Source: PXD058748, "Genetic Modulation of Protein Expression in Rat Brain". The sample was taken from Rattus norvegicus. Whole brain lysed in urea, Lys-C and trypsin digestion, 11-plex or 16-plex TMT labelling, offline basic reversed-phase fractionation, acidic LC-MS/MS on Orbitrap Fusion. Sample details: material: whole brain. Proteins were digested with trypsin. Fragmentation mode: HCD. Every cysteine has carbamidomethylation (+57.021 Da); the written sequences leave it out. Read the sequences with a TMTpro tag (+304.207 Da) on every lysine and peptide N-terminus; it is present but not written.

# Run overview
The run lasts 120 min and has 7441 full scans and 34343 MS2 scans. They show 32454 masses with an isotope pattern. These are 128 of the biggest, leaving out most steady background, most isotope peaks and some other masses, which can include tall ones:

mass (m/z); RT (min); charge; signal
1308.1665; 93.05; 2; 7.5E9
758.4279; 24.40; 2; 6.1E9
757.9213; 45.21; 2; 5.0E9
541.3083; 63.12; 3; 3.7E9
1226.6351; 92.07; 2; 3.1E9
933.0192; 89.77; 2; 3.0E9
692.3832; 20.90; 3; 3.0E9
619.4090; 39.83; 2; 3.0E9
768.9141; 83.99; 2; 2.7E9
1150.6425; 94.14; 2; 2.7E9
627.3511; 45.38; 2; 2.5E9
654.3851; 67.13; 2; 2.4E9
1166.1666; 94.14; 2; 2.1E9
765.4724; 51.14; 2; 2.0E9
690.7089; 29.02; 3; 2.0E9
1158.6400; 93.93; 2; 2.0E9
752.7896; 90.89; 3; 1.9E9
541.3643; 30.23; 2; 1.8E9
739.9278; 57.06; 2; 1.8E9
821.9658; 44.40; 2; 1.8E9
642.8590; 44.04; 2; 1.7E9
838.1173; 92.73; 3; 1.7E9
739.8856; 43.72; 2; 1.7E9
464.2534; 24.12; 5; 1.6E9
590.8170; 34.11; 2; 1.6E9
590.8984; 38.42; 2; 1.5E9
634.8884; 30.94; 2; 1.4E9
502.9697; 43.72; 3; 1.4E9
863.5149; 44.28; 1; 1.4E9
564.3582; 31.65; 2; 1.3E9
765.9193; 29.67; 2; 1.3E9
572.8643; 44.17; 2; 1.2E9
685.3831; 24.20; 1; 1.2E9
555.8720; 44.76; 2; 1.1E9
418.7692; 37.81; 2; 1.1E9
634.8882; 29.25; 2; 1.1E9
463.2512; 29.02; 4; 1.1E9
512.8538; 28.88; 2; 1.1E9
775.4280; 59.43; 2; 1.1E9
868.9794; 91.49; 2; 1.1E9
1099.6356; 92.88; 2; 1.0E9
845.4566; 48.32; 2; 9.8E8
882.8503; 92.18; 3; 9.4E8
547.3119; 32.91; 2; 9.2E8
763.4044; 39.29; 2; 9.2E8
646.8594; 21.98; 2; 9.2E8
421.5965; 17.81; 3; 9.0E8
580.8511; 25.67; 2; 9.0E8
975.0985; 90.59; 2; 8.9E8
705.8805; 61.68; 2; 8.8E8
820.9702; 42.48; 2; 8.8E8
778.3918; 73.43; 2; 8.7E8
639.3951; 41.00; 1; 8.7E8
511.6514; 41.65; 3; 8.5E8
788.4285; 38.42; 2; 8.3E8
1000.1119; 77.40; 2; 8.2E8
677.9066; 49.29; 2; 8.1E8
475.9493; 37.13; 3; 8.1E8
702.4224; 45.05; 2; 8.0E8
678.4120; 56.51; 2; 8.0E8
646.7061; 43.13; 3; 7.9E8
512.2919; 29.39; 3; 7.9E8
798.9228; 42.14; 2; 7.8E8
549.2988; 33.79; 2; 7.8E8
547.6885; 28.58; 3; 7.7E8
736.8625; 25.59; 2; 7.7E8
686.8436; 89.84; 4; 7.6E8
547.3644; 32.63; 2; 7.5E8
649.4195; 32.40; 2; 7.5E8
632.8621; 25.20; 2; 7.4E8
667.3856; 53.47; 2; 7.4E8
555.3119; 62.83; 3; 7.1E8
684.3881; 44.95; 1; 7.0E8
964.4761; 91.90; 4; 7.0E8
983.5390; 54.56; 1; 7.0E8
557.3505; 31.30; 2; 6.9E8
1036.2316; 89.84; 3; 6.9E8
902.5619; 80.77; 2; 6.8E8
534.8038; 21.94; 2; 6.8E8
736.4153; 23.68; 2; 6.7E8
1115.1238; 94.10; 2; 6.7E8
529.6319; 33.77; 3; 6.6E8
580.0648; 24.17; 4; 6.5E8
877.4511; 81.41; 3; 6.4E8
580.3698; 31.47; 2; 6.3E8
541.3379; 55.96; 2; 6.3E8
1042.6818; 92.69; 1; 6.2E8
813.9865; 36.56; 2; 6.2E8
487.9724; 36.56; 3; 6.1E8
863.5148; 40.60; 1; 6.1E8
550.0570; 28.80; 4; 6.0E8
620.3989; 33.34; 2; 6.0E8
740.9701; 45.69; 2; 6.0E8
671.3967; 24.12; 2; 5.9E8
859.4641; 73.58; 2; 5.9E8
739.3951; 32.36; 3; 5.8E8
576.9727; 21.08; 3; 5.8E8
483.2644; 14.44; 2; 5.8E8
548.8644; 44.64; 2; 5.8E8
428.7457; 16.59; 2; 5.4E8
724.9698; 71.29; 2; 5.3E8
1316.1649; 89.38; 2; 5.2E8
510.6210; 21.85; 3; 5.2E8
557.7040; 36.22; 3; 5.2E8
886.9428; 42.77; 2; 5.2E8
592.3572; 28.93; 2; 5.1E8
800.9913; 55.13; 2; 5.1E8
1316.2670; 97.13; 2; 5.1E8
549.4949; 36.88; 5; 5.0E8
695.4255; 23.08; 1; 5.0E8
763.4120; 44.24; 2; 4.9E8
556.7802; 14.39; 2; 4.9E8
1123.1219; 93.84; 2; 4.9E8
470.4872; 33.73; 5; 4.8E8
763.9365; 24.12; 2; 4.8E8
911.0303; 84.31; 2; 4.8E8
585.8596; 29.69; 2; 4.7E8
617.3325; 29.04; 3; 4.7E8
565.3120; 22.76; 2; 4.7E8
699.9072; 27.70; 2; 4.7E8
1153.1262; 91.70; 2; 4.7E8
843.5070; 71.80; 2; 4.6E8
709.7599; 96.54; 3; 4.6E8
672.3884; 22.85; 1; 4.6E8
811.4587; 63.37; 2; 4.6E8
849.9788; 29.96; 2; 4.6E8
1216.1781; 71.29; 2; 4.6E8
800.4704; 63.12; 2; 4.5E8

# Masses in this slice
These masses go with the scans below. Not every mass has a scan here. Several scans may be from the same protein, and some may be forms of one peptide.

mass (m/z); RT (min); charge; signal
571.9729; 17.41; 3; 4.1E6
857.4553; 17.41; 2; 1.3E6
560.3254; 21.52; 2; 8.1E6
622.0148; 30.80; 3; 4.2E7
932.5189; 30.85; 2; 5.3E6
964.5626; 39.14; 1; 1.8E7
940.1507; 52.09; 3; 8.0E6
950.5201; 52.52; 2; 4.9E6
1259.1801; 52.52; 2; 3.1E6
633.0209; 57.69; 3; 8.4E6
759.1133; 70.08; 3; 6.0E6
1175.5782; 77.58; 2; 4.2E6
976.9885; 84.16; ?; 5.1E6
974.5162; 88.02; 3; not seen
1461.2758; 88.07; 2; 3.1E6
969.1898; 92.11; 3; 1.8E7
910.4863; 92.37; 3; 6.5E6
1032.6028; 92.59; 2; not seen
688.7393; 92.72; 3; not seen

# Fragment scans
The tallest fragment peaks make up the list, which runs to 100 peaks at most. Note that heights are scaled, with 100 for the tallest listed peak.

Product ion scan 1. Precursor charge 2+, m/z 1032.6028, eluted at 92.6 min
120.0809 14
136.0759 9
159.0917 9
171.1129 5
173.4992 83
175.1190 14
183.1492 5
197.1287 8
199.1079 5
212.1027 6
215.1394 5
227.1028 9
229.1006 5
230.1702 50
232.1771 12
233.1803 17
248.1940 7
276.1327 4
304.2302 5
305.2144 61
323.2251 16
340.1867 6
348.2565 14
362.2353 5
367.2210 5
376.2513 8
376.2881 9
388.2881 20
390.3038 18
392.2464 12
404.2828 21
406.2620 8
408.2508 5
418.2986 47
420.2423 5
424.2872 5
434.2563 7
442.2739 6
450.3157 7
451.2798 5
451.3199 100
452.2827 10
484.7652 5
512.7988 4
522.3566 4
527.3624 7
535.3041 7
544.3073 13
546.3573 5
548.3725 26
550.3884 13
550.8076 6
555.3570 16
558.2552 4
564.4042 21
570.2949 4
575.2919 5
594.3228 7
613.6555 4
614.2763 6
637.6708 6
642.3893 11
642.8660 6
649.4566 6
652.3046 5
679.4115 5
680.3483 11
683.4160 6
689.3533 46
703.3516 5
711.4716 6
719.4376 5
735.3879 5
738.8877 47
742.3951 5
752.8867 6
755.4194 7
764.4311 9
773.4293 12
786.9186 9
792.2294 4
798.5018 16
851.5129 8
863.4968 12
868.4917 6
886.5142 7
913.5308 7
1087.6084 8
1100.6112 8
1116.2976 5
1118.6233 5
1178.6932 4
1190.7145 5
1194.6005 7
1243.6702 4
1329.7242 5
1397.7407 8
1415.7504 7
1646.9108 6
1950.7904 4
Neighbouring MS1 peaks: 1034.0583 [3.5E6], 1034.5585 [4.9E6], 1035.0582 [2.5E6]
Matches:
1) LHSMIVDLDSVVK, probability 99%
From: MICOS complex subunit MIC60 (Immt, A0A8I6A9C1)
Peaks accounted for:
m/z 305.2144: cleaved tag
m/z 390.3038: a1
m/z 418.2986: b1
m/z 451.3199: y1
m/z 527.3624: a2
m/z 550.3884: y2
m/z 550.8076: b7²⁺
m/z 555.3570: b2
m/z 642.3893: b3
m/z 649.4566: y3
m/z 773.4293: b4
m/z 851.5129: y5
m/z 886.5142: b5
m/z 1100.6112: b7
m/z 1178.6932: y8
m/z 1397.7407: b10-H2O
m/z 1415.7504: b10
m/z 1646.9108: y12

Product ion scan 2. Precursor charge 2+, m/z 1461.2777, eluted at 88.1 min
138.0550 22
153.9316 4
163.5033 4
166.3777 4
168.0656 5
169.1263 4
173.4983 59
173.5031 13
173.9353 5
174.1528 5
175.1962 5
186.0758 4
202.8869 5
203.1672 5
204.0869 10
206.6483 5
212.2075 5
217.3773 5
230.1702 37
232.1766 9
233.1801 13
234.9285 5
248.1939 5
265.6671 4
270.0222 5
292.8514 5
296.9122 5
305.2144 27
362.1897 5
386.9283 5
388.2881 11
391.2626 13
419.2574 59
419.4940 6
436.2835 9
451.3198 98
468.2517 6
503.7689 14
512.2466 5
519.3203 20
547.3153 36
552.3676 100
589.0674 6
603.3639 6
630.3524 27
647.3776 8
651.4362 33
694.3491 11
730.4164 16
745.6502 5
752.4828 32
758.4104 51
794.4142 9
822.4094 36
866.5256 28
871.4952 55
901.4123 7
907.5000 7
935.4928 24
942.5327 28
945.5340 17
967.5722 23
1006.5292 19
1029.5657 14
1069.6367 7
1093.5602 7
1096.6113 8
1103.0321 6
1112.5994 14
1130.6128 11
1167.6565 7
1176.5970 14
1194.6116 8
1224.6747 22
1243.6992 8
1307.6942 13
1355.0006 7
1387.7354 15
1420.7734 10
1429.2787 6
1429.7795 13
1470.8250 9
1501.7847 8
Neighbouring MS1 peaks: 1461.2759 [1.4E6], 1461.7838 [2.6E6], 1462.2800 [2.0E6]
Matches:
1) NQM(+15.99)QIASTLLNYGAETNTVTK, probability 99%
From: Ankyrin 2 (Ank2, F1M5N3)
Peaks accounted for:
m/z 305.2144: cleaved tag
m/z 391.2626: a1
m/z 419.2574: b1
m/z 451.3198: y1
m/z 519.3203: a2
m/z 547.3153: b2
m/z 552.3676: y2
m/z 630.3524: b3-CH4SO
m/z 651.4362: y3
m/z 694.3491: b3
m/z 752.4828: y4
m/z 758.4104: b4-CH4SO
m/z 794.4142: a4
m/z 822.4094: b4
m/z 866.5256: y5
m/z 871.4952: b5-CH4SO
m/z 907.5000: a5
m/z 935.4928: b5
m/z 942.5327: b6-CH4SO
m/z 967.5722: y6
m/z 1006.5292: b6
m/z 1029.5657: b7-CH4SO
m/z 1093.5602: b7
m/z 1096.6113: y7
m/z 1130.6128: b8-CH4SO
m/z 1167.6565: y8
m/z 1176.5970: b8-H2O
m/z 1194.6116: b8
m/z 1224.6747: y9
m/z 1243.6992: b9-CH4SO
m/z 1307.6942: b9
m/z 1387.7354: y10
m/z 1420.7734: b10
m/z 1429.2787: parent-CH4SO²⁺
m/z 1429.7795: parent-CH4SO²⁺ 13C
m/z 1470.8250: b11-CH4SO
m/z 1501.7847: y11

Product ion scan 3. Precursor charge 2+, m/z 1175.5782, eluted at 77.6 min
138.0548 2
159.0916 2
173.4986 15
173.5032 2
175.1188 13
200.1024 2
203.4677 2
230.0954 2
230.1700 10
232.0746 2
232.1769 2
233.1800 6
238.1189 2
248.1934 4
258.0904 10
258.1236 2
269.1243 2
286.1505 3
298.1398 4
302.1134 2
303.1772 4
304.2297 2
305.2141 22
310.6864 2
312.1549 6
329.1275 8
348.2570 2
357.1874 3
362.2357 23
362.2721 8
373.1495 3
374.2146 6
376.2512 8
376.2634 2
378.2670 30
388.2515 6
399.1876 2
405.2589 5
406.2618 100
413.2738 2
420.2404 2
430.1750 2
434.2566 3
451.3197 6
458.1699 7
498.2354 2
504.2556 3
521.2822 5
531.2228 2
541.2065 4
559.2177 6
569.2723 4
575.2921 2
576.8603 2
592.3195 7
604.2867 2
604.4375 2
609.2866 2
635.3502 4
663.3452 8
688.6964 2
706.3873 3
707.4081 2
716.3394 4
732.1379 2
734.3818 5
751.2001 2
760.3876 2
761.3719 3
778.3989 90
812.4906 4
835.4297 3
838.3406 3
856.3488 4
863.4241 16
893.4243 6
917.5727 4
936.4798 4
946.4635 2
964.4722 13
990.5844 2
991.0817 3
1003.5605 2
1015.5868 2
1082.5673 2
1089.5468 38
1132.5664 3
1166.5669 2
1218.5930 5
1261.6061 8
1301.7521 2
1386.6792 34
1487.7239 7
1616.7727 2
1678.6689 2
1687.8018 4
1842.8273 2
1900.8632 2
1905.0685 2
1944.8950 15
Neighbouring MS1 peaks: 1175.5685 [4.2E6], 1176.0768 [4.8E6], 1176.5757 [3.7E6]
Matches:
1) TPCAETPAEPVDWAFAQR, probability 99%
From: Kinesin-like protein KIF1A (Kif1a, F1M4A4)
Peaks accounted for:
m/z 159.0916: immonium W
m/z 175.1188: y1
m/z 200.1024: int. AQ
m/z 230.0954: int. PC-CO
m/z 232.0746: int. CA
m/z 258.0904: int. PC
m/z 258.1236: int. WA
m/z 286.1505: y2-NH3
m/z 298.1398: int. PAE
m/z 302.1134: int. DW
m/z 303.1772: y2
m/z 305.2141: cleaved tag
m/z 312.1549: int. PVD
m/z 329.1275: int. PCA
m/z 357.1874: y3-NH3
m/z 373.1495: int. DWA
m/z 374.2146: y3
m/z 378.2670: a1
m/z 399.1876: int. AETP
m/z 406.2618: b1
m/z 458.1699: int. PCAE
m/z 498.2354: int. PVDW
m/z 504.2556: y4-NH3
m/z 521.2822: y4
m/z 559.2177: int. PCAET
m/z 569.2723: int. PVDWA
m/z 575.2921: y5-NH3
m/z 592.3195: y5
m/z 609.2866: int. PAEPVD
m/z 635.3502: a3
m/z 663.3452: b3
m/z 706.3873: a4
m/z 716.3394: int. PVDWAF
m/z 734.3818: b4
m/z 761.3719: y6-NH3
m/z 778.3989: y6
m/z 835.4297: a5
m/z 863.4241: b5
m/z 893.4243: y7
m/z 936.4798: a6
m/z 946.4635: b6-H2O
m/z 964.4722: b6
m/z 1089.5468: y9
m/z 1132.5664: b8
m/z 1166.5669: parent-H2O²⁺
m/z 1218.5930: y10
m/z 1261.6061: b9
m/z 1386.6792: y12
m/z 1487.7239: y13
m/z 1616.7727: y14
m/z 1687.8018: y15
m/z 1944.8950: y17

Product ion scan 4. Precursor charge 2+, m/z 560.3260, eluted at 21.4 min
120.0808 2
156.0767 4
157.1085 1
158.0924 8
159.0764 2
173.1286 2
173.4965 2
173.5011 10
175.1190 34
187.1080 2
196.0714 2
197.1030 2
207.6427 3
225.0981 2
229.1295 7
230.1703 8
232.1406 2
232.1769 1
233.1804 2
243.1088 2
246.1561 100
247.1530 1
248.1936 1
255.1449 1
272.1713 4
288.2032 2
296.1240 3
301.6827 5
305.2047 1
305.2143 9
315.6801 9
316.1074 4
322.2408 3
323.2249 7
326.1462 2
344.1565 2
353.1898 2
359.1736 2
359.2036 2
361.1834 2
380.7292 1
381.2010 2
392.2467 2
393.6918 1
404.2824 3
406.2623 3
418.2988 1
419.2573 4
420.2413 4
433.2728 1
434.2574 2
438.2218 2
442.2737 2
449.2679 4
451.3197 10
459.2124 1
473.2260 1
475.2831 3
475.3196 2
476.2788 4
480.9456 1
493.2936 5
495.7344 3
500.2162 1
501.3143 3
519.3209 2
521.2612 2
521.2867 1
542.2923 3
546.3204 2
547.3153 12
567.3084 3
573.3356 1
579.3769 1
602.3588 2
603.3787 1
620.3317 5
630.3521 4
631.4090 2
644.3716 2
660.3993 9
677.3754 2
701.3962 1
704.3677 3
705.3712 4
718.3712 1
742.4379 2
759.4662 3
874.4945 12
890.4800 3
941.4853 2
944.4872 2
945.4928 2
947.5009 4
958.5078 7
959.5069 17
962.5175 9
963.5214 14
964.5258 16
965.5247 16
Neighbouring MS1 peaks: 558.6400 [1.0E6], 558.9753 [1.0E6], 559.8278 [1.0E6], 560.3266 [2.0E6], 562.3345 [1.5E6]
Matches:
1) NGALVDAR, probability 98%
From: Ankyrin 2 (Ank2, F1M5N3)
Peaks accounted for:
m/z 157.1085: y1-H2O
m/z 158.0924: y1-NH3
m/z 175.1190: y1
m/z 229.1295: y2-NH3
m/z 246.1561: y2
m/z 305.2143: cleaved tag
m/z 344.1565: y3-NH3
m/z 361.1834: y3
m/z 419.2573: b1
m/z 476.2788: b2
m/z 519.3209: a3
m/z 547.3153: b3
m/z 573.3356: y5
m/z 644.3716: y6
m/z 660.3993: b4
m/z 701.3962: y7
m/z 742.4379: b5-NH3
m/z 759.4662: b5
m/z 874.4945: b6

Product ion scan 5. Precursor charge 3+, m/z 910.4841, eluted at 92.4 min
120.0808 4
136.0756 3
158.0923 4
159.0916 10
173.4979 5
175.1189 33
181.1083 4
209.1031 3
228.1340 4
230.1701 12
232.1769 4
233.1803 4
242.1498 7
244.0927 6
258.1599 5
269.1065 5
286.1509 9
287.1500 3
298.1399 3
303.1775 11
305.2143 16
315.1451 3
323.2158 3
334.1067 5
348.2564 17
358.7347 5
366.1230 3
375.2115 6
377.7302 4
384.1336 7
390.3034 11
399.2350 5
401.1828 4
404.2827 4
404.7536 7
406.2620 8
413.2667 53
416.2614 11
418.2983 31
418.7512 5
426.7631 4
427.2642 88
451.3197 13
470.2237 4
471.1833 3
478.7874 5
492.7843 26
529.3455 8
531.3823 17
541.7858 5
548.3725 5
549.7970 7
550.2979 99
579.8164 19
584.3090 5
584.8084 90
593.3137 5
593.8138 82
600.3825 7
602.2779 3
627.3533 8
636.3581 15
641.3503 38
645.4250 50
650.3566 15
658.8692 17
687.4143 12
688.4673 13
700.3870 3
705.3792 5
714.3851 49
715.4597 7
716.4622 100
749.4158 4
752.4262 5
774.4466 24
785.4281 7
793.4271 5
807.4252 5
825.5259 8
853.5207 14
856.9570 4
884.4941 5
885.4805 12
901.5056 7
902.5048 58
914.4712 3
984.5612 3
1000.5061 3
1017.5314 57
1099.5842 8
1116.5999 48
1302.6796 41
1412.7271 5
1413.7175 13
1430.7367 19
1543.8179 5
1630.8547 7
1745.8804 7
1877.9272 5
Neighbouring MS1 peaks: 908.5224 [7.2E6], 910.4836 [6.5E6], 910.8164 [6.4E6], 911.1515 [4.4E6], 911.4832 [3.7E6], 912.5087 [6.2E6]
Matches:
1) ILNAHMDSLQWVDQSSALLQR, probability 99%
From: Nuclear pore glycoprotein p62 (Nup62, P17955)
Peaks accounted for:
m/z 158.0923: y1-NH3
m/z 159.0916: immonium W
m/z 175.1189: y1
m/z 181.1083: int. AH-CO
m/z 209.1031: int. AH
m/z 228.1340: int. LN
m/z 242.1498: int. LQ
m/z 244.0927: int. DQ
m/z 269.1065: int. HM
m/z 286.1509: y2-NH3
m/z 287.1500: int. QW-CO
m/z 303.1775: y2
m/z 305.2143: cleaved tag
m/z 315.1451: int. QW
m/z 334.1067: int. MDS
m/z 384.1336: int. HMD
m/z 390.3034: a1
m/z 399.2350: y3-NH3
m/z 401.1828: int. WVD
m/z 416.2614: y3
m/z 418.2983: b1
m/z 418.7512: b5-NH3²⁺
m/z 427.2642: b5²⁺
m/z 492.7843: b6²⁺
m/z 529.3455: y4
m/z 531.3823: b2
m/z 541.7858: b7-NH3²⁺
m/z 549.7970: y10-H2O²⁺
m/z 550.2979: b7²⁺
m/z 584.8084: b8-H2O²⁺
m/z 593.8138: b8²⁺
m/z 600.3825: y5
m/z 641.3503: b9-H2O²⁺
m/z 645.4250: b3
m/z 650.3566: b9²⁺
m/z 687.4143: y6
m/z 688.4673: a4
m/z 705.3792: b10-H2O²⁺
m/z 714.3851: b10²⁺
m/z 716.4622: b4
m/z 774.4466: y7
m/z 807.4252: b11²⁺
m/z 825.5259: a5
m/z 853.5207: b5
m/z 856.9570: b12²⁺
m/z 884.4941: y8-H2O
m/z 885.4805: y8-NH3
m/z 902.5048: y8
m/z 914.4712: b13²⁺
m/z 984.5612: b6
m/z 1000.5061: y9-NH3
m/z 1017.5314: y9
m/z 1099.5842: b7
m/z 1116.5999: y10
m/z 1302.6796: y11
m/z 1412.7271: y12-H2O
m/z 1413.7175: y12-NH3
m/z 1430.7367: y12
m/z 1543.8179: y13
m/z 1630.8547: y14
m/z 1745.8804: y15

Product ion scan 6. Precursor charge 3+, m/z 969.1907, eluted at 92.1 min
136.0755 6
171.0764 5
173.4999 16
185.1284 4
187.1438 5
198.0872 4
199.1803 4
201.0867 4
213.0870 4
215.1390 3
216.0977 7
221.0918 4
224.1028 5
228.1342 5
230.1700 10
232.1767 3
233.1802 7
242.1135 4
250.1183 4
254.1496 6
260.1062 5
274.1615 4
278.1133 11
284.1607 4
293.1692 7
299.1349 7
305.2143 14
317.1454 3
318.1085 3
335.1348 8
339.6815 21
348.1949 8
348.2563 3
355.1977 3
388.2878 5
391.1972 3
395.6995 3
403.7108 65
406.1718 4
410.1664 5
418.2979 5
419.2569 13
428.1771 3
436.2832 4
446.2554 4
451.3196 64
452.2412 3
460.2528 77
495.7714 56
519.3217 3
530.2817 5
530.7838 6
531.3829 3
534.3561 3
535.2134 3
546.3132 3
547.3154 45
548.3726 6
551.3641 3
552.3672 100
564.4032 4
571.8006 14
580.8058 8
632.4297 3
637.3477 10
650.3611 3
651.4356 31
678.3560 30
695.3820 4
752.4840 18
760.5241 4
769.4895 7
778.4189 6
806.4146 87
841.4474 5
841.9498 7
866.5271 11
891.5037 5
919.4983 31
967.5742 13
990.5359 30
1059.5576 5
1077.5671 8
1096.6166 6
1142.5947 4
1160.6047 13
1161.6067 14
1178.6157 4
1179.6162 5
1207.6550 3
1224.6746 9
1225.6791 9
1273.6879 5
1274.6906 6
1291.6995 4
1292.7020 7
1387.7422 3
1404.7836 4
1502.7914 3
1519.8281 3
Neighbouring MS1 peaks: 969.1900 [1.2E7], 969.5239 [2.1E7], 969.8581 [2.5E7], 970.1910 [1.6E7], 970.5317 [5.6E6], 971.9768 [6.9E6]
Compared with scan 2, the neutral mass is about 15.99 Da lighter. Shared peaks include that scan's y2, y3, y4, y5, y6, y7, y9 and y10. Shifted by that mass: scan 2's b3 to 678.3560, b4 to 806.4146, b5 to 919.4983, b6 to 990.5359, b7 to 1077.5671.
Matches:
1) NQMQIASTLLNYGAETNTVTK, probability 99%
From: Ankyrin 2 (Ank2, F1M5N3)
Peaks accounted for:
m/z 136.0755: immonium Y
m/z 185.1284: int. IA
m/z 187.1438: int. TL-CO
m/z 198.0872: int. TN-H2O
m/z 201.0867: int. AE
m/z 215.1390: int. TL
m/z 216.0977: int. TN
m/z 221.0918: int. YG
m/z 228.1342: int. LN
m/z 250.1183: int. NY-CO
m/z 260.1062: int. QM
m/z 278.1133: int. NY
m/z 299.1349: int. TNT-H2O
m/z 305.2143: cleaved tag
m/z 317.1454: int. TNT
m/z 335.1348: int. NYG
m/z 391.1972: int. LNY
m/z 406.1718: int. NYGA
m/z 419.2569: b1
m/z 451.3196: y1
m/z 519.3217: a2
m/z 534.3561: y2-H2O
m/z 547.3154: b2
m/z 552.3672: y2
m/z 650.3611: a3
m/z 651.4356: y3
m/z 678.3560: b3
m/z 752.4840: y4
m/z 778.4189: a4
m/z 806.4146: b4
m/z 866.5271: y5
m/z 891.5037: a5
m/z 919.4983: b5
m/z 967.5742: y6
m/z 990.5359: b6
m/z 1059.5576: b7-H2O
m/z 1077.5671: b7
m/z 1096.6166: y7
m/z 1160.6047: b8-H2O
m/z 1161.6067: b8-H2O 13C
m/z 1178.6157: b8
m/z 1179.6162: b8 13C
m/z 1207.6550: y9-NH3
m/z 1224.6746: y9
m/z 1225.6791: y9 13C
m/z 1273.6879: b9-H2O
m/z 1274.6906: b9-H2O 13C
m/z 1291.6995: b9
m/z 1387.7422: y10
m/z 1404.7836: b10

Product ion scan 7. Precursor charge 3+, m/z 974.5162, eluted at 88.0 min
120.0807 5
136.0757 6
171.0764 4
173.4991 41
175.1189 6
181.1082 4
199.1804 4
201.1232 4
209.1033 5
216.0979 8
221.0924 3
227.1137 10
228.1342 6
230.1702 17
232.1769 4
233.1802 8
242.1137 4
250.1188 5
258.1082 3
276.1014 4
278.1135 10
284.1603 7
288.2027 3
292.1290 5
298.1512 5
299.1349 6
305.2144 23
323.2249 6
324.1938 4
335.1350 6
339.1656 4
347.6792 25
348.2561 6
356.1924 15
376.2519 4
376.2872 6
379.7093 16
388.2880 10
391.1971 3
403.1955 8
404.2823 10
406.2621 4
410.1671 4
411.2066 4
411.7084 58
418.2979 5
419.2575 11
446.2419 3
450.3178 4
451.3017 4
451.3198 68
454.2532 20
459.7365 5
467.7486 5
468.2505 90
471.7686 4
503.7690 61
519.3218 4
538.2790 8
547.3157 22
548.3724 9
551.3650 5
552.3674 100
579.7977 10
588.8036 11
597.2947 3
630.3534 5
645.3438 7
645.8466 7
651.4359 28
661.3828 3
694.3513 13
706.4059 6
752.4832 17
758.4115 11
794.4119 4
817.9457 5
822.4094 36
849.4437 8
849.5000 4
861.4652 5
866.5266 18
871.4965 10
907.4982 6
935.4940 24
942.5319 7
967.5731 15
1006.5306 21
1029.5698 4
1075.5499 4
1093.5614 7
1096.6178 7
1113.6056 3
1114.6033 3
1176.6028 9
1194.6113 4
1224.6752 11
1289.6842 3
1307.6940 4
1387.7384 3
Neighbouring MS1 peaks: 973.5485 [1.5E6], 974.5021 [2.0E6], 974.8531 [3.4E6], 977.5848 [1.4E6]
Same neutral mass as scan 2, at another charge and at about the same time. Recurring here: scan 2's y2, y3, y4, y5, y6, y7, y9 and y10.
Matches:
1) NQM(+15.99)QIASTLLNYGAETNTVTK, probability 90%
From: Ankyrin 2 (Ank2, F1M5N3)
Peaks accounted for:
m/z 136.0757: immonium Y
m/z 258.1082: int. GAE
m/z 292.1290: int. YGA
m/z 305.2144: cleaved tag
m/z 335.1350: int. NYG
m/z 391.1971: int. LNY
m/z 419.2575: b1
m/z 451.3198: y1
m/z 519.3218: a2
m/z 547.3157: b2
m/z 552.3674: y2
m/z 630.3534: b3-CH4SO
m/z 651.4359: y3
m/z 694.3513: b3
m/z 752.4832: y4
m/z 758.4115: b4-CH4SO
m/z 794.4119: a4
m/z 822.4094: b4
m/z 849.5000: y5-NH3
m/z 866.5266: y5
m/z 871.4965: b5-CH4SO
m/z 907.4982: a5
m/z 935.4940: b5
m/z 942.5319: b6-CH4SO
m/z 967.5731: y6
m/z 1006.5306: b6
m/z 1029.5698: b7-CH4SO
m/z 1075.5499: b7-H2O
m/z 1093.5614: b7
m/z 1096.6178: y7
m/z 1114.6033: y18²⁺
m/z 1176.6028: b8-H2O
m/z 1194.6113: b8
m/z 1224.6752: y9
m/z 1289.6842: b9-H2O
m/z 1307.6940: b9
m/z 1387.7384: y10

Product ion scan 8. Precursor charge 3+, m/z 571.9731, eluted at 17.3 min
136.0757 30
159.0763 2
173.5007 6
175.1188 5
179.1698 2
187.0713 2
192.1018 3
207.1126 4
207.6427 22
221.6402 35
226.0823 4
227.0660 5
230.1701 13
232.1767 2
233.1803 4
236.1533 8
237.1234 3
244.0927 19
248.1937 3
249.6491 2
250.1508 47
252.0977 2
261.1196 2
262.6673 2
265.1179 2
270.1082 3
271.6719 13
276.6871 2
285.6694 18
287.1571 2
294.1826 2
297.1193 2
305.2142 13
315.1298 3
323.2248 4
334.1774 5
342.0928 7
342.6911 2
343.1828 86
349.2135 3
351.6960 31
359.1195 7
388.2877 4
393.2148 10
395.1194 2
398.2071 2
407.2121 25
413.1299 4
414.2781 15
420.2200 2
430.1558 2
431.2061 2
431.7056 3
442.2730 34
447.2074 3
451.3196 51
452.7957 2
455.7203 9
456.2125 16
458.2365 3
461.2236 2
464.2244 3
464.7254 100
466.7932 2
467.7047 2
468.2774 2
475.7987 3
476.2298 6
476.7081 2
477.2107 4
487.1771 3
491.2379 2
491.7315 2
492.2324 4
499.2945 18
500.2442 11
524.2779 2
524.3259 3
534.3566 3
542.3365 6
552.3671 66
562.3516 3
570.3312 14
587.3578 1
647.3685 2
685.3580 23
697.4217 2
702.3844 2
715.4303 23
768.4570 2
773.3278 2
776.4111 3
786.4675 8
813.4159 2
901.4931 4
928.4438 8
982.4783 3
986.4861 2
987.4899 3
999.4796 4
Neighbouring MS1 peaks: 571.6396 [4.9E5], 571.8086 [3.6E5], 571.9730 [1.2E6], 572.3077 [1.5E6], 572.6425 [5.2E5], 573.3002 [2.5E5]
Matches:
1) HGADQDAYTK, probability 99%
From: Ankyrin 2 (Ank2, F1M5N3)
Peaks accounted for:
m/z 136.0757: immonium Y
m/z 159.0763: int. AD-CO
m/z 187.0713: int. AD
m/z 221.6402: b1²⁺
m/z 237.1234: int. YT-CO
m/z 244.0927: int. DQ
m/z 250.1508: b2²⁺
m/z 265.1179: int. YT
m/z 276.6871: y2²⁺
m/z 285.6694: b3²⁺
m/z 305.2142: cleaved tag
m/z 315.1298: int. ADQ
m/z 334.1774: b4-H2O²⁺
m/z 343.1828: b4²⁺
m/z 349.2135: y3-H2O²⁺
m/z 359.1195: int. DQD
m/z 398.2071: b5-H2O²⁺
m/z 407.2121: b5²⁺
m/z 414.2781: a1
m/z 430.1558: int. ADQD
m/z 442.2730: b1
m/z 451.3196: y1
m/z 455.7203: b6-H2O²⁺
m/z 456.2125: b6-NH3²⁺
m/z 464.7254: b6²⁺
m/z 491.2379: b7-H2O²⁺
m/z 491.7315: b7-NH3²⁺
m/z 499.2945: b2
m/z 500.2442: b7²⁺
m/z 534.3566: y2-H2O
m/z 542.3365: a3
m/z 552.3671: y2
m/z 570.3312: b3
m/z 685.3580: b4
m/z 697.4217: y3-H2O
m/z 715.4303: y3
m/z 768.4570: y4-H2O
m/z 786.4675: y4
m/z 813.4159: b5
m/z 901.4931: y5
m/z 928.4438: b6
m/z 999.4796: b7

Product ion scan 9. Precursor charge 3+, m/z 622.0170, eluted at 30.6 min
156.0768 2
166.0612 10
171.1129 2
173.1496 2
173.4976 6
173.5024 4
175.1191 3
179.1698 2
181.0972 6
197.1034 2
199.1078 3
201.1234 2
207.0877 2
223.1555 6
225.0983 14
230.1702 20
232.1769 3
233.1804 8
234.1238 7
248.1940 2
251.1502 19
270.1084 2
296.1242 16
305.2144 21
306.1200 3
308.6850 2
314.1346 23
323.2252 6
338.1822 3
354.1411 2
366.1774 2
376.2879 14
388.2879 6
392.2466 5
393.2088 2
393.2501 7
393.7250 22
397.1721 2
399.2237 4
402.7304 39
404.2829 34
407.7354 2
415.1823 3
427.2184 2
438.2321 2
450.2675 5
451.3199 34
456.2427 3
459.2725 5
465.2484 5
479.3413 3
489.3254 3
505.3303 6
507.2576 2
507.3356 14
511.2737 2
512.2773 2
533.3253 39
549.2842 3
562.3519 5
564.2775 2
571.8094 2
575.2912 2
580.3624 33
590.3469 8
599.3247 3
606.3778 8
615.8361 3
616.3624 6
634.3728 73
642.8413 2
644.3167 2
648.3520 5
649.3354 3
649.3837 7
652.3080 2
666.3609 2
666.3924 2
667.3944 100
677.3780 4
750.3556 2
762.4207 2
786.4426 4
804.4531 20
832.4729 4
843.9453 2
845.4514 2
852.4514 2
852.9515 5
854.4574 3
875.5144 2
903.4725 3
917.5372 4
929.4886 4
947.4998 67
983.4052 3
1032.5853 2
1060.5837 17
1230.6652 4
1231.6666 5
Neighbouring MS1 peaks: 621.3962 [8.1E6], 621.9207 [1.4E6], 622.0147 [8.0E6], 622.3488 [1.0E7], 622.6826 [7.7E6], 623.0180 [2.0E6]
Matches:
1) VETPTDIHSEK, probability 99%
From: Ankyrin 2 (Ank2, F1M5N3)
Peaks accounted for:
m/z 171.1129: int. TP-CO
m/z 181.0972: int. TP-H2O
m/z 197.1034: int. HS-CO
m/z 199.1078: int. TP
m/z 207.0877: int. HS-H2O
m/z 223.1555: int. IH-CO
m/z 225.0983: int. HS
m/z 251.1502: int. IH
m/z 296.1242: int. PTD-H2O
m/z 305.2144: cleaved tag
m/z 314.1346: int. PTD
m/z 338.1822: int. IHS
m/z 354.1411: int. HSE
m/z 366.1774: int. DIH
m/z 376.2879: a1
m/z 393.7250: y4-H2O²⁺
m/z 402.7304: y4²⁺
m/z 404.2829: b1
m/z 415.1823: int. TPTD
m/z 427.2184: int. PTDI
m/z 450.2675: y5-H2O²⁺
m/z 451.3199: y1
m/z 459.2725: y5²⁺
m/z 505.3303: a2
m/z 533.3253: b2
m/z 562.3519: y2-H2O
m/z 564.2775: int. PTDIH
m/z 580.3624: y2
m/z 599.3247: b8²⁺
m/z 606.3778: a3
m/z 615.8361: y8²⁺
m/z 616.3624: b3-H2O
m/z 634.3728: b3
m/z 642.8413: b9²⁺
m/z 649.3837: y3-H2O
m/z 666.3609: y9²⁺
m/z 667.3944: y3
m/z 786.4426: y4-H2O
m/z 804.4531: y4
m/z 832.4729: b5
m/z 917.5372: y5
m/z 929.4886: b6-H2O
m/z 947.4998: b6
m/z 1032.5853: a7
m/z 1060.5837: b7
m/z 1230.6652: y8
m/z 1231.6666: y8 13C

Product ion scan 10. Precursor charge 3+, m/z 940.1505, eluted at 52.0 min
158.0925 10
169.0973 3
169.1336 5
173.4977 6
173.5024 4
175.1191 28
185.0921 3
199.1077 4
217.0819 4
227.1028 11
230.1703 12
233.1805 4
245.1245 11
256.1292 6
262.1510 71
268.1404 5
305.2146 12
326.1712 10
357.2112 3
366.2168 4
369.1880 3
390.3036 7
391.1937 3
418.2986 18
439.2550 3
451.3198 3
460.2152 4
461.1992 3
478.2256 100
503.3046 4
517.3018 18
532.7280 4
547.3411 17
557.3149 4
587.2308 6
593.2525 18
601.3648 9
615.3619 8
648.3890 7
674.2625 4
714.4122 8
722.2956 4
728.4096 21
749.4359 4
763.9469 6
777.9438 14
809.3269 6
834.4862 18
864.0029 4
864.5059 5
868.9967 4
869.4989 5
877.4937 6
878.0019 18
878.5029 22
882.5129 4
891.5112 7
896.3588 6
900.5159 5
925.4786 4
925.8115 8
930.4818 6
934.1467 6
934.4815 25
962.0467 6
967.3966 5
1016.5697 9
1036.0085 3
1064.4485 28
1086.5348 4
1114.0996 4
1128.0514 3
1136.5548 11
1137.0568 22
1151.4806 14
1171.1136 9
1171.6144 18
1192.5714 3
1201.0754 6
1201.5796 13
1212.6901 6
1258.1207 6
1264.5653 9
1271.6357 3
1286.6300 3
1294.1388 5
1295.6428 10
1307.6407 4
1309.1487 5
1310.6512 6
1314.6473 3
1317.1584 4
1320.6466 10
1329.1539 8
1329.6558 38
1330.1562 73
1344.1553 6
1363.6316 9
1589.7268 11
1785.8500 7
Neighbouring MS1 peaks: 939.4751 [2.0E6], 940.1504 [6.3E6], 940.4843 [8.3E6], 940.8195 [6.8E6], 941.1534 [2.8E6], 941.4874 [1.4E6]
Matches:
1) LETTQRPVPEVLSPASSEDSESR, probability 99%
From: Kinesin-like protein KIF1A (Kif1a, F1M4A4)
Peaks accounted for:
m/z 158.0925: y1-NH3
m/z 169.0973: int. PA
m/z 175.1191: y1
m/z 185.0921: int. SP
m/z 199.1077: int. PE-CO
m/z 217.0819: int. SE
m/z 227.1028: int. PE
m/z 245.1245: y2-NH3
m/z 256.1292: int. SPA
m/z 262.1510: y2
m/z 305.2146: cleaved tag
m/z 326.1712: int. VPE
m/z 390.3036: a1
m/z 391.1937: y3
m/z 418.2986: b1
m/z 439.2550: int. PEVL
m/z 460.2152: y4-H2O
m/z 461.1992: y4-NH3
m/z 478.2256: y4
m/z 517.3018: b6²⁺
m/z 532.7280: y10²⁺
m/z 547.3411: b2
m/z 557.3149: b7-NH3²⁺
m/z 587.2308: int. PASSED
m/z 593.2525: y5
m/z 615.3619: b8²⁺
m/z 648.3890: b3
m/z 722.2956: y6
m/z 728.4096: b10²⁺
m/z 749.4359: b4
m/z 777.9438: b11²⁺
m/z 809.3269: y7
m/z 834.4862: b12²⁺
m/z 868.9967: b13-H2O²⁺
m/z 869.4989: b13-H2O²⁺ 13C
m/z 877.4937: b5
m/z 878.0019: b13²⁺
m/z 878.5029: b13²⁺ 13C
m/z 896.3588: y8
m/z 934.1467: parent-H2O³⁺
m/z 934.4815: parent-NH3³⁺
m/z 962.0467: b15²⁺
m/z 967.3966: y9
m/z 1016.5697: b6-NH3
m/z 1064.4485: y10
m/z 1128.0514: y21-NH3²⁺
m/z 1136.5548: y21²⁺
m/z 1137.0568: y21²⁺ 13C
m/z 1151.4806: y11
m/z 1171.1136: b19²⁺
m/z 1171.6144: b19²⁺ 13C
m/z 1192.5714: y22-NH3²⁺
m/z 1201.0754: y22²⁺
m/z 1201.5796: y22²⁺ 13C
m/z 1212.6901: b8-NH3
m/z 1264.5653: y12
m/z 1363.6316: y13
m/z 1589.7268: y15
m/z 1785.8500: y17

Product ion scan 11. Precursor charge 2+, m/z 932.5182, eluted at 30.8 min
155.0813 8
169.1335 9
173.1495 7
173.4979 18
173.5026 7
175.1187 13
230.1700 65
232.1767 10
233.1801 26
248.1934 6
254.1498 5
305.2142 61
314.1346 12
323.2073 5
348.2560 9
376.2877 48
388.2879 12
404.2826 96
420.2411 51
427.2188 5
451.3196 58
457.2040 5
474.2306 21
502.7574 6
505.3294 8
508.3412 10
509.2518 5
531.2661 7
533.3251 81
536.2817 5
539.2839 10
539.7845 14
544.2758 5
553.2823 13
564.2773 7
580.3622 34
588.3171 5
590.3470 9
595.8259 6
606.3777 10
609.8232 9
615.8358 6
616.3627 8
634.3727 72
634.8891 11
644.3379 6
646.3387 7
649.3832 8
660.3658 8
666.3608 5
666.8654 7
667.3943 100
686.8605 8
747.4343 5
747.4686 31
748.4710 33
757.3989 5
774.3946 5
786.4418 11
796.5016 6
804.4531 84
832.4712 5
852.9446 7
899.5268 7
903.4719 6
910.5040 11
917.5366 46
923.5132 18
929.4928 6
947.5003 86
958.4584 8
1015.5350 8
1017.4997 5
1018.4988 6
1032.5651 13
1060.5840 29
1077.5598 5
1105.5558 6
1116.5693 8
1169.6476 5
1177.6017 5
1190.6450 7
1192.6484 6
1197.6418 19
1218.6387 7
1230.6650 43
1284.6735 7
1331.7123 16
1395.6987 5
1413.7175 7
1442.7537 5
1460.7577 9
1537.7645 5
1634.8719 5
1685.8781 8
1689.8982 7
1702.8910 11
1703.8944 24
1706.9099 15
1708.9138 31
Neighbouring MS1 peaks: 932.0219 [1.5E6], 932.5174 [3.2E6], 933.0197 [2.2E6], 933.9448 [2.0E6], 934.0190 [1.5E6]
The same neutral mass as scan 9, at another charge and at about the same time. Recurring here: scan 9's y1, y2, y3, y4, y5, y8, y8²⁺ and y9²⁺.
Matches:
1) VETPTDIHSEK, probability 99%
From: Ankyrin 2 (Ank2, F1M5N3)
Peaks accounted for:
m/z 305.2142: cleaved tag
m/z 314.1346: int. PTD
m/z 376.2877: a1
m/z 404.2826: b1
m/z 427.2188: int. PTDI
m/z 451.3196: y1
m/z 505.3294: a2
m/z 533.3251: b2
m/z 564.2773: int. PTDIH
m/z 580.3622: y2
m/z 606.3777: a3
m/z 615.8358: y8²⁺
m/z 616.3627: b3-H2O
m/z 634.3727: b3
m/z 649.3832: y3-H2O
m/z 666.3608: y9²⁺
m/z 666.8654: y9²⁺ 13C
m/z 667.3943: y3
m/z 786.4418: y4-H2O
m/z 804.4531: y4
m/z 832.4712: b5
m/z 899.5268: y5-H2O
m/z 917.5366: y5
m/z 923.5132: parent-H2O²⁺
m/z 929.4928: b6-H2O
m/z 947.5003: b6
m/z 1015.5350: y6-NH3
m/z 1032.5651: y6
m/z 1060.5840: b7
m/z 1169.6476: a8
m/z 1197.6418: b8
m/z 1230.6650: y8
m/z 1284.6735: b9
m/z 1331.7123: y9
m/z 1395.6987: b10-H2O
m/z 1413.7175: b10
m/z 1442.7537: y10-H2O
m/z 1460.7577: y10

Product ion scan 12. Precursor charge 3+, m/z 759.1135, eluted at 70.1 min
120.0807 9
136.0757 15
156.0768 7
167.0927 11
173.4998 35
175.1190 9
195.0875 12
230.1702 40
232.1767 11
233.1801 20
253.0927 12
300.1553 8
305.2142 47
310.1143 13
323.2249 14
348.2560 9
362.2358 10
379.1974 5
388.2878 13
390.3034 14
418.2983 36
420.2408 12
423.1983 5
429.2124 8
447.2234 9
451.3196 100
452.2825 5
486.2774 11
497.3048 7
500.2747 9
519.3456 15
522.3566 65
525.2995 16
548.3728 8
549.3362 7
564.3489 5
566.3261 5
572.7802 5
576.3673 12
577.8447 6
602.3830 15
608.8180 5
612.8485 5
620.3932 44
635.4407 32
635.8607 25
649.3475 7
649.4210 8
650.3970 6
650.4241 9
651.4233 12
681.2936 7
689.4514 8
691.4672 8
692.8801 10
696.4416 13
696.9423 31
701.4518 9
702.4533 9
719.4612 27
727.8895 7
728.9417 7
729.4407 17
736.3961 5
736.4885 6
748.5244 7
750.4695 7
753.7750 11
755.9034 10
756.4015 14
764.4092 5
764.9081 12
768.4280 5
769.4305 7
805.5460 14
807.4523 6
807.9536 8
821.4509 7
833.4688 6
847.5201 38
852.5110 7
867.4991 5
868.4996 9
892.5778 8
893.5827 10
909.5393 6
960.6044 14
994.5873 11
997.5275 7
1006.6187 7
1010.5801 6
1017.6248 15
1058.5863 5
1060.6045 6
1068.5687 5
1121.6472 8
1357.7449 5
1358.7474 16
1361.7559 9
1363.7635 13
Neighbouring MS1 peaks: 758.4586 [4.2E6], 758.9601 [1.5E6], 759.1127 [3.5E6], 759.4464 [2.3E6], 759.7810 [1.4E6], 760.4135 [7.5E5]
Matches:
1) LTTVQIGHDNSGLLAK, probability 99%
From: DENN domain containing 5B (Dennd5b, A0A8I5ZYN4)
Peaks accounted for:
m/z 305.2142: cleaved tag
m/z 310.1143: int. GHD
m/z 390.3034: a1
m/z 418.2983: b1
m/z 423.1983: int. IGHD
m/z 451.3196: y1
m/z 519.3456: b2
m/z 522.3566: y2
m/z 577.8447: b8²⁺
m/z 602.3830: b3-H2O
m/z 620.3932: b3
m/z 635.4407: y3
m/z 691.4672: a4
m/z 701.4518: b4-H2O
m/z 719.4612: b4
m/z 748.5244: y4
m/z 764.4092: b12²⁺
m/z 805.5460: y5
m/z 847.5201: b5
m/z 892.5778: y6
m/z 960.6044: b6
m/z 1006.6187: y7
m/z 1017.6248: b7
m/z 1121.6472: y8

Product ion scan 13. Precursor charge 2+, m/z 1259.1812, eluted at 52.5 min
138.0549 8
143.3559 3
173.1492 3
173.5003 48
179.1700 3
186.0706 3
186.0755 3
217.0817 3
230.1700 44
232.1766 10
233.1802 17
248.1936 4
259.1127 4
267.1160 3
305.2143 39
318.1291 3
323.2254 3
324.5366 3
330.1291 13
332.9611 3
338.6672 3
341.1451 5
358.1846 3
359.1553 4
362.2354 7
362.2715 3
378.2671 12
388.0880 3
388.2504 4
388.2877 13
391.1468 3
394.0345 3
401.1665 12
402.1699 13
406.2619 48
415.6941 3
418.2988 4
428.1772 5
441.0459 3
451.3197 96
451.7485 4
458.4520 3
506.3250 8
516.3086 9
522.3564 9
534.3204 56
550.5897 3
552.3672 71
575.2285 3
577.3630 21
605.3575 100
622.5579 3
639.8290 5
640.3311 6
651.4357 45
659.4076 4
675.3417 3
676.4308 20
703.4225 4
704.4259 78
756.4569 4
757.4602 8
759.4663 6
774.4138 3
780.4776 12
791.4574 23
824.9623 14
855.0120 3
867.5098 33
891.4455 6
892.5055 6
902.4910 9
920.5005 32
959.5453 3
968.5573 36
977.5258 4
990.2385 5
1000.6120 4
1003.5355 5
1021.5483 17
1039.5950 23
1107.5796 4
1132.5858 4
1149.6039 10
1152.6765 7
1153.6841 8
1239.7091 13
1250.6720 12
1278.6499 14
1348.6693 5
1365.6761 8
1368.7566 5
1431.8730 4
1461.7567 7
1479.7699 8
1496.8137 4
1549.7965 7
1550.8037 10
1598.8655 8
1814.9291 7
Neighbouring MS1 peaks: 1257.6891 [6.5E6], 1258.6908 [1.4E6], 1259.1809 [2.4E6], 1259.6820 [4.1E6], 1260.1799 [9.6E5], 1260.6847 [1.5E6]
Matches:
1) TQAVSETQESLATSEVTK, probability 99%
From: Ankyrin 2 (Ank2, F1M5N3)
Peaks accounted for:
m/z 217.0817: int. SE
m/z 305.2143: cleaved tag
m/z 318.1291: int. SET
m/z 341.1451: int. ETQ-H2O
m/z 359.1553: int. ETQ
m/z 378.2671: a1
m/z 406.2619: b1
m/z 451.3197: y1
m/z 506.3250: a2
m/z 516.3086: b2-H2O
m/z 534.3204: b2
m/z 552.3672: y2
m/z 577.3630: a3
m/z 605.3575: b3
m/z 651.4357: y3
m/z 676.4308: a4
m/z 704.4259: b4
m/z 780.4776: y4
m/z 791.4574: b5
m/z 867.5098: y5
m/z 892.5055: a6
m/z 902.4910: b6-H2O
m/z 920.5005: b6
m/z 968.5573: y6
m/z 1003.5355: b7-H2O
m/z 1021.5483: b7
m/z 1039.5950: y7
m/z 1132.5858: b8-NH3
m/z 1149.6039: b8
m/z 1152.6765: y8
m/z 1153.6841: y8 13C
m/z 1239.7091: y9
m/z 1250.6720: parent-NH3²⁺
m/z 1278.6499: b9
m/z 1365.6761: b10
m/z 1368.7566: y10
m/z 1496.8137: y11
m/z 1549.7965: b12
m/z 1550.8037: b12 13C

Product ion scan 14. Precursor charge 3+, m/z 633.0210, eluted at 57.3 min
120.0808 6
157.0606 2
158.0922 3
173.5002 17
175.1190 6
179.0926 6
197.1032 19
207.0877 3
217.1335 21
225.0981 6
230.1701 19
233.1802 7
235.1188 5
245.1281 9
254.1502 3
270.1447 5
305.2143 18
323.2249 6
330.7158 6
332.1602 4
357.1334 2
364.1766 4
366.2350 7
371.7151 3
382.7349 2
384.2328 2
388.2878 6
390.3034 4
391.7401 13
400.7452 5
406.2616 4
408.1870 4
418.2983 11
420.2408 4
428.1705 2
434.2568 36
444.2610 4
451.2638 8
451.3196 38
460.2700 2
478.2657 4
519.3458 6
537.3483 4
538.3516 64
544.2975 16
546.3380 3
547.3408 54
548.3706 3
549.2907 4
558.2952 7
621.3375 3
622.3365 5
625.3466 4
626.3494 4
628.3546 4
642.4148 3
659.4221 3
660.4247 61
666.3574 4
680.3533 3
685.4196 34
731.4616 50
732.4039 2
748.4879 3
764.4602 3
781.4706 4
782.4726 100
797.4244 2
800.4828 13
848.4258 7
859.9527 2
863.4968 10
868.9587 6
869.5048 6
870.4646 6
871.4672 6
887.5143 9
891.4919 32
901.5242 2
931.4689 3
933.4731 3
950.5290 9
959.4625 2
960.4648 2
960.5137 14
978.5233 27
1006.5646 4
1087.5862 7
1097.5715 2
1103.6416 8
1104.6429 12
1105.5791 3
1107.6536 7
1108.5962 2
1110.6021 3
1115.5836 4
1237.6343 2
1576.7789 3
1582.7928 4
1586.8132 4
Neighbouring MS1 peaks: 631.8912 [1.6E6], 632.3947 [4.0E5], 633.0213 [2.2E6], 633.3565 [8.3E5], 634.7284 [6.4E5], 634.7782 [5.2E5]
Matches:
1) ELLACSHPFSK, probability 99%
From: Beta-adrenergic receptor kinase 1 (Grk2, P26817)
Peaks accounted for:
m/z 120.0808: immonium F
m/z 197.1032: int. SH-CO
m/z 207.0877: int. SH-H2O
m/z 217.1335: int. PF-CO
m/z 225.0981: int. SH
m/z 235.1188: int. HP
m/z 245.1281: int. PF
m/z 305.2143: cleaved tag
m/z 332.1602: int. PFS
m/z 382.7349: y4-H2O²⁺
m/z 391.7401: y4²⁺
m/z 406.2616: a1
m/z 434.2568: b1
m/z 451.2638: y5-H2O²⁺
m/z 451.3196: y1
m/z 460.2700: y5²⁺
m/z 519.3458: a2
m/z 538.3516: y2
m/z 547.3408: b2
m/z 549.2907: b7-H2O²⁺
m/z 558.2952: b7²⁺
m/z 642.4148: b3-H2O
m/z 660.4247: b3
m/z 680.3533: b9²⁺
m/z 685.4196: y3
m/z 731.4616: b4
m/z 732.4039: y10²⁺
m/z 764.4602: y4-H2O
m/z 782.4726: y4
m/z 863.4968: a5
m/z 891.4919: b5
m/z 901.5242: y5-H2O
m/z 950.5290: a6
m/z 960.5137: b6-H2O
m/z 978.5233: b6
m/z 1006.5646: y6
m/z 1087.5862: a7
m/z 1097.5715: b7-H2O
m/z 1115.5836: b7
m/z 1237.6343: y8

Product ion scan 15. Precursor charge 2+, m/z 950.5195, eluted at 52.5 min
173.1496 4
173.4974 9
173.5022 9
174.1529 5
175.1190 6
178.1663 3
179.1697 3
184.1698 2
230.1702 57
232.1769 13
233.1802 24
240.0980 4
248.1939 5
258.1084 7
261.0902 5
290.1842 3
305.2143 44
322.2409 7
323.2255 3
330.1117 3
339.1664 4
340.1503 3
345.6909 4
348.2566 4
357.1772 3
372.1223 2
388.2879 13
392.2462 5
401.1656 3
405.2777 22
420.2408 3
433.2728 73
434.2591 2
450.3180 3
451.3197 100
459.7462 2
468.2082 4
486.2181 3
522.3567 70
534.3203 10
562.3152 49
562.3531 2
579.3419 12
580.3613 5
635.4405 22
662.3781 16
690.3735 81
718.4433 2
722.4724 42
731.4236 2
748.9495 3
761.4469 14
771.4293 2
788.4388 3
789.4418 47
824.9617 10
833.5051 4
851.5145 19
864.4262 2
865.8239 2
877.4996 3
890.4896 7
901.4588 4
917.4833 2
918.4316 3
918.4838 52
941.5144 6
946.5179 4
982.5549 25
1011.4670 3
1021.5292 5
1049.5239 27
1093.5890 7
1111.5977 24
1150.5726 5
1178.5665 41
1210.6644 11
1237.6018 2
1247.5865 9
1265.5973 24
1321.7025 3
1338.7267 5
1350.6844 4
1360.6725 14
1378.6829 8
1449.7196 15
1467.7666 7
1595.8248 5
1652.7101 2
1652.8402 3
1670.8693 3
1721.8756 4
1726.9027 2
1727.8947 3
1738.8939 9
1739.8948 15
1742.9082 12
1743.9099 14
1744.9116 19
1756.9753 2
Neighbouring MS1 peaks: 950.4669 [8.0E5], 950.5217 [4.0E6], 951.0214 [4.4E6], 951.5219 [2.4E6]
Matches:
1) QEQVEMESLAK, probability 99%
From: MICOS complex subunit MIC60 (Immt, A0A8I6A9C1)
Peaks accounted for:
m/z 240.0980: int. EQ-H2O
m/z 258.1084: int. EQ
m/z 261.0902: int. EM
m/z 305.2143: cleaved tag
m/z 339.1664: int. EQV-H2O
m/z 357.1772: int. EQV
m/z 405.2777: a1
m/z 433.2728: b1
m/z 451.3197: y1
m/z 486.2181: int. EQVE
m/z 522.3567: y2
m/z 534.3203: a2
m/z 562.3152: b2
m/z 635.4405: y3
m/z 662.3781: a3
m/z 690.3735: b3
m/z 722.4724: y4
m/z 761.4469: a4
m/z 771.4293: b4-H2O
m/z 789.4418: b4
m/z 833.5051: y5-H2O
m/z 851.5145: y5
m/z 890.4896: a5
m/z 901.4588: b5-NH3
m/z 918.4838: b5
m/z 941.5144: parent-H2O²⁺
m/z 982.5549: y6
m/z 1021.5292: a6
m/z 1049.5239: b6
m/z 1093.5890: y7-H2O
m/z 1111.5977: y7
m/z 1150.5726: a7
m/z 1178.5665: b7
m/z 1210.6644: y8
m/z 1237.6018: a8
m/z 1247.5865: b8-H2O
m/z 1265.5973: b8
m/z 1321.7025: y9-NH3
m/z 1338.7267: y9
m/z 1350.6844: a9
m/z 1360.6725: b9-H2O
m/z 1378.6829: b9
m/z 1449.7196: b10
m/z 1467.7666: y10

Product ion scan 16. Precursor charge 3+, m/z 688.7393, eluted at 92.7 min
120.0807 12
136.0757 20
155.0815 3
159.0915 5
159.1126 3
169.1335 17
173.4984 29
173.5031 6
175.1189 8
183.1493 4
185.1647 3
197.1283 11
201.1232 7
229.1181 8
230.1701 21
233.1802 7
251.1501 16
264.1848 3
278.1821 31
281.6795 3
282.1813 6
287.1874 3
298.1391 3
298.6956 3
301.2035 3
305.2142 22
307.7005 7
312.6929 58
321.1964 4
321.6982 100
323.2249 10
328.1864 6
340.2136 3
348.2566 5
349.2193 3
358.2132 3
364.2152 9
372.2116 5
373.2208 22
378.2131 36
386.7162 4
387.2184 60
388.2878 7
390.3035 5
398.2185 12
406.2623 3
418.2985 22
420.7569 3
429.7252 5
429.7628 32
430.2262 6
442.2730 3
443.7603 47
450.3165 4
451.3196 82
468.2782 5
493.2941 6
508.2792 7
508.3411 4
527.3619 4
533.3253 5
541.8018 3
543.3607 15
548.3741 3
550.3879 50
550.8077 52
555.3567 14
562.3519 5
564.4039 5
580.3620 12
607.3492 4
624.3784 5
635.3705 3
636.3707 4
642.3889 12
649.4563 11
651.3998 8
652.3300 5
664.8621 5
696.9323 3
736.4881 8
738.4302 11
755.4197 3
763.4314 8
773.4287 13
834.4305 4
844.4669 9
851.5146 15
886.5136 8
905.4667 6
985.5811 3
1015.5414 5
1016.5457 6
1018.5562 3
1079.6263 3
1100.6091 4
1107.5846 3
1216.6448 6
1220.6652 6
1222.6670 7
The same neutral mass as scan 1, in a different charge state and at about the same time. The peaks in common include that scan's b4, b5, b7, b7²⁺, y1, y2, y3 and y5.
Matches:
1) LHSMIVDLDSVVK, probability 99%
From: MICOS complex subunit MIC60 (Immt, A0A8I6A9C1)
Peaks accounted for:
m/z 201.1232: int. DL-CO
m/z 229.1181: int. DL
m/z 278.1821: b2²⁺
m/z 305.2142: cleaved tag
m/z 312.6929: b3-H2O²⁺
m/z 321.6982: b3²⁺
m/z 328.1864: int. IVD
m/z 378.2131: b4-H2O²⁺
m/z 387.2184: b4²⁺
m/z 390.3035: a1
m/z 418.2985: b1
m/z 443.7603: b5²⁺
m/z 451.3196: y1
m/z 493.2941: b6²⁺
m/z 527.3619: a2
m/z 541.8018: b7-H2O²⁺
m/z 550.3879: y2
m/z 550.8077: b7²⁺
m/z 555.3567: b2
m/z 607.3492: b8²⁺
m/z 624.3784: b3-H2O
m/z 642.3889: b3
m/z 649.4563: y3
m/z 664.8621: b9²⁺
m/z 736.4881: y4
m/z 773.4287: b4
m/z 851.5146: y5
m/z 886.5136: b5
m/z 985.5811: b6
m/z 1079.6263: y7
m/z 1100.6091: b7

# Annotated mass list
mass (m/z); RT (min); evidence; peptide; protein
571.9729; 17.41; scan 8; HGADQDAYTK; Ank2
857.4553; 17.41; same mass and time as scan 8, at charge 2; HGADQDAYTK; Ank2
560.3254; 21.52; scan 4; NGALVDAR; Ank2
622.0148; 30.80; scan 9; VETPTDIHSEK; Ank2
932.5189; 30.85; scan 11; VETPTDIHSEK; Ank2
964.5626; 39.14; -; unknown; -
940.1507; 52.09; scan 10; LETTQRPVPEVLSPASSEDSESR; Kif1a
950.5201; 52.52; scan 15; QEQVEMESLAK; Immt
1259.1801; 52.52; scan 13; TQAVSETQESLATSEVTK; Ank2
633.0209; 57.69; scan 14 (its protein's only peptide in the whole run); ELLACSHPFSK; Grk2 (rests on one peptide)
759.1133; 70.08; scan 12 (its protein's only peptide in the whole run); LTTVQIGHDNSGLLAK; Dennd5b (rests on one peptide)
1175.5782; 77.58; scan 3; TPCAETPAEPVDWAFAQR; Kif1a
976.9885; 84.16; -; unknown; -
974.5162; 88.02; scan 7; NQM(+15.99)QIASTLLNYGAETNTVTK; Ank2
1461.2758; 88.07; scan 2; NQM(+15.99)QIASTLLNYGAETNTVTK; Ank2
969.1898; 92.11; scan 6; NQMQIASTLLNYGAETNTVTK; Ank2
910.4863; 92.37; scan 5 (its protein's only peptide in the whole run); ILNAHMDSLQWVDQSSALLQR; Nup62 (rests on one peptide)
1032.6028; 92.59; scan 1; LHSMIVDLDSVVK; Immt
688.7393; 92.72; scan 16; LHSMIVDLDSVVK; Immt

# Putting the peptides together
- Scans 1, 15 and 16: 2 peptides of MICOS complex subunit MIC60 (Immt, A0A8I6A9C1). These scans cover residues 196-206 and 315-327 of its 793 residues.
- Scans 2, 4, 6, 7, 8, 9, 11 and 13: 5 peptides of Ankyrin 2 (Ank2, F1M5N3). These scans cover residues 482-489, 636-656, 713-722, 2232-2242 and 2323-2340 of its 4017 residues.
- Scans 3 and 10: 2 peptides of Kinesin-like protein KIF1A (Kif1a, F1M4A4). These scans cover residues 616-633 and 1418-1440 of its 1707 residues.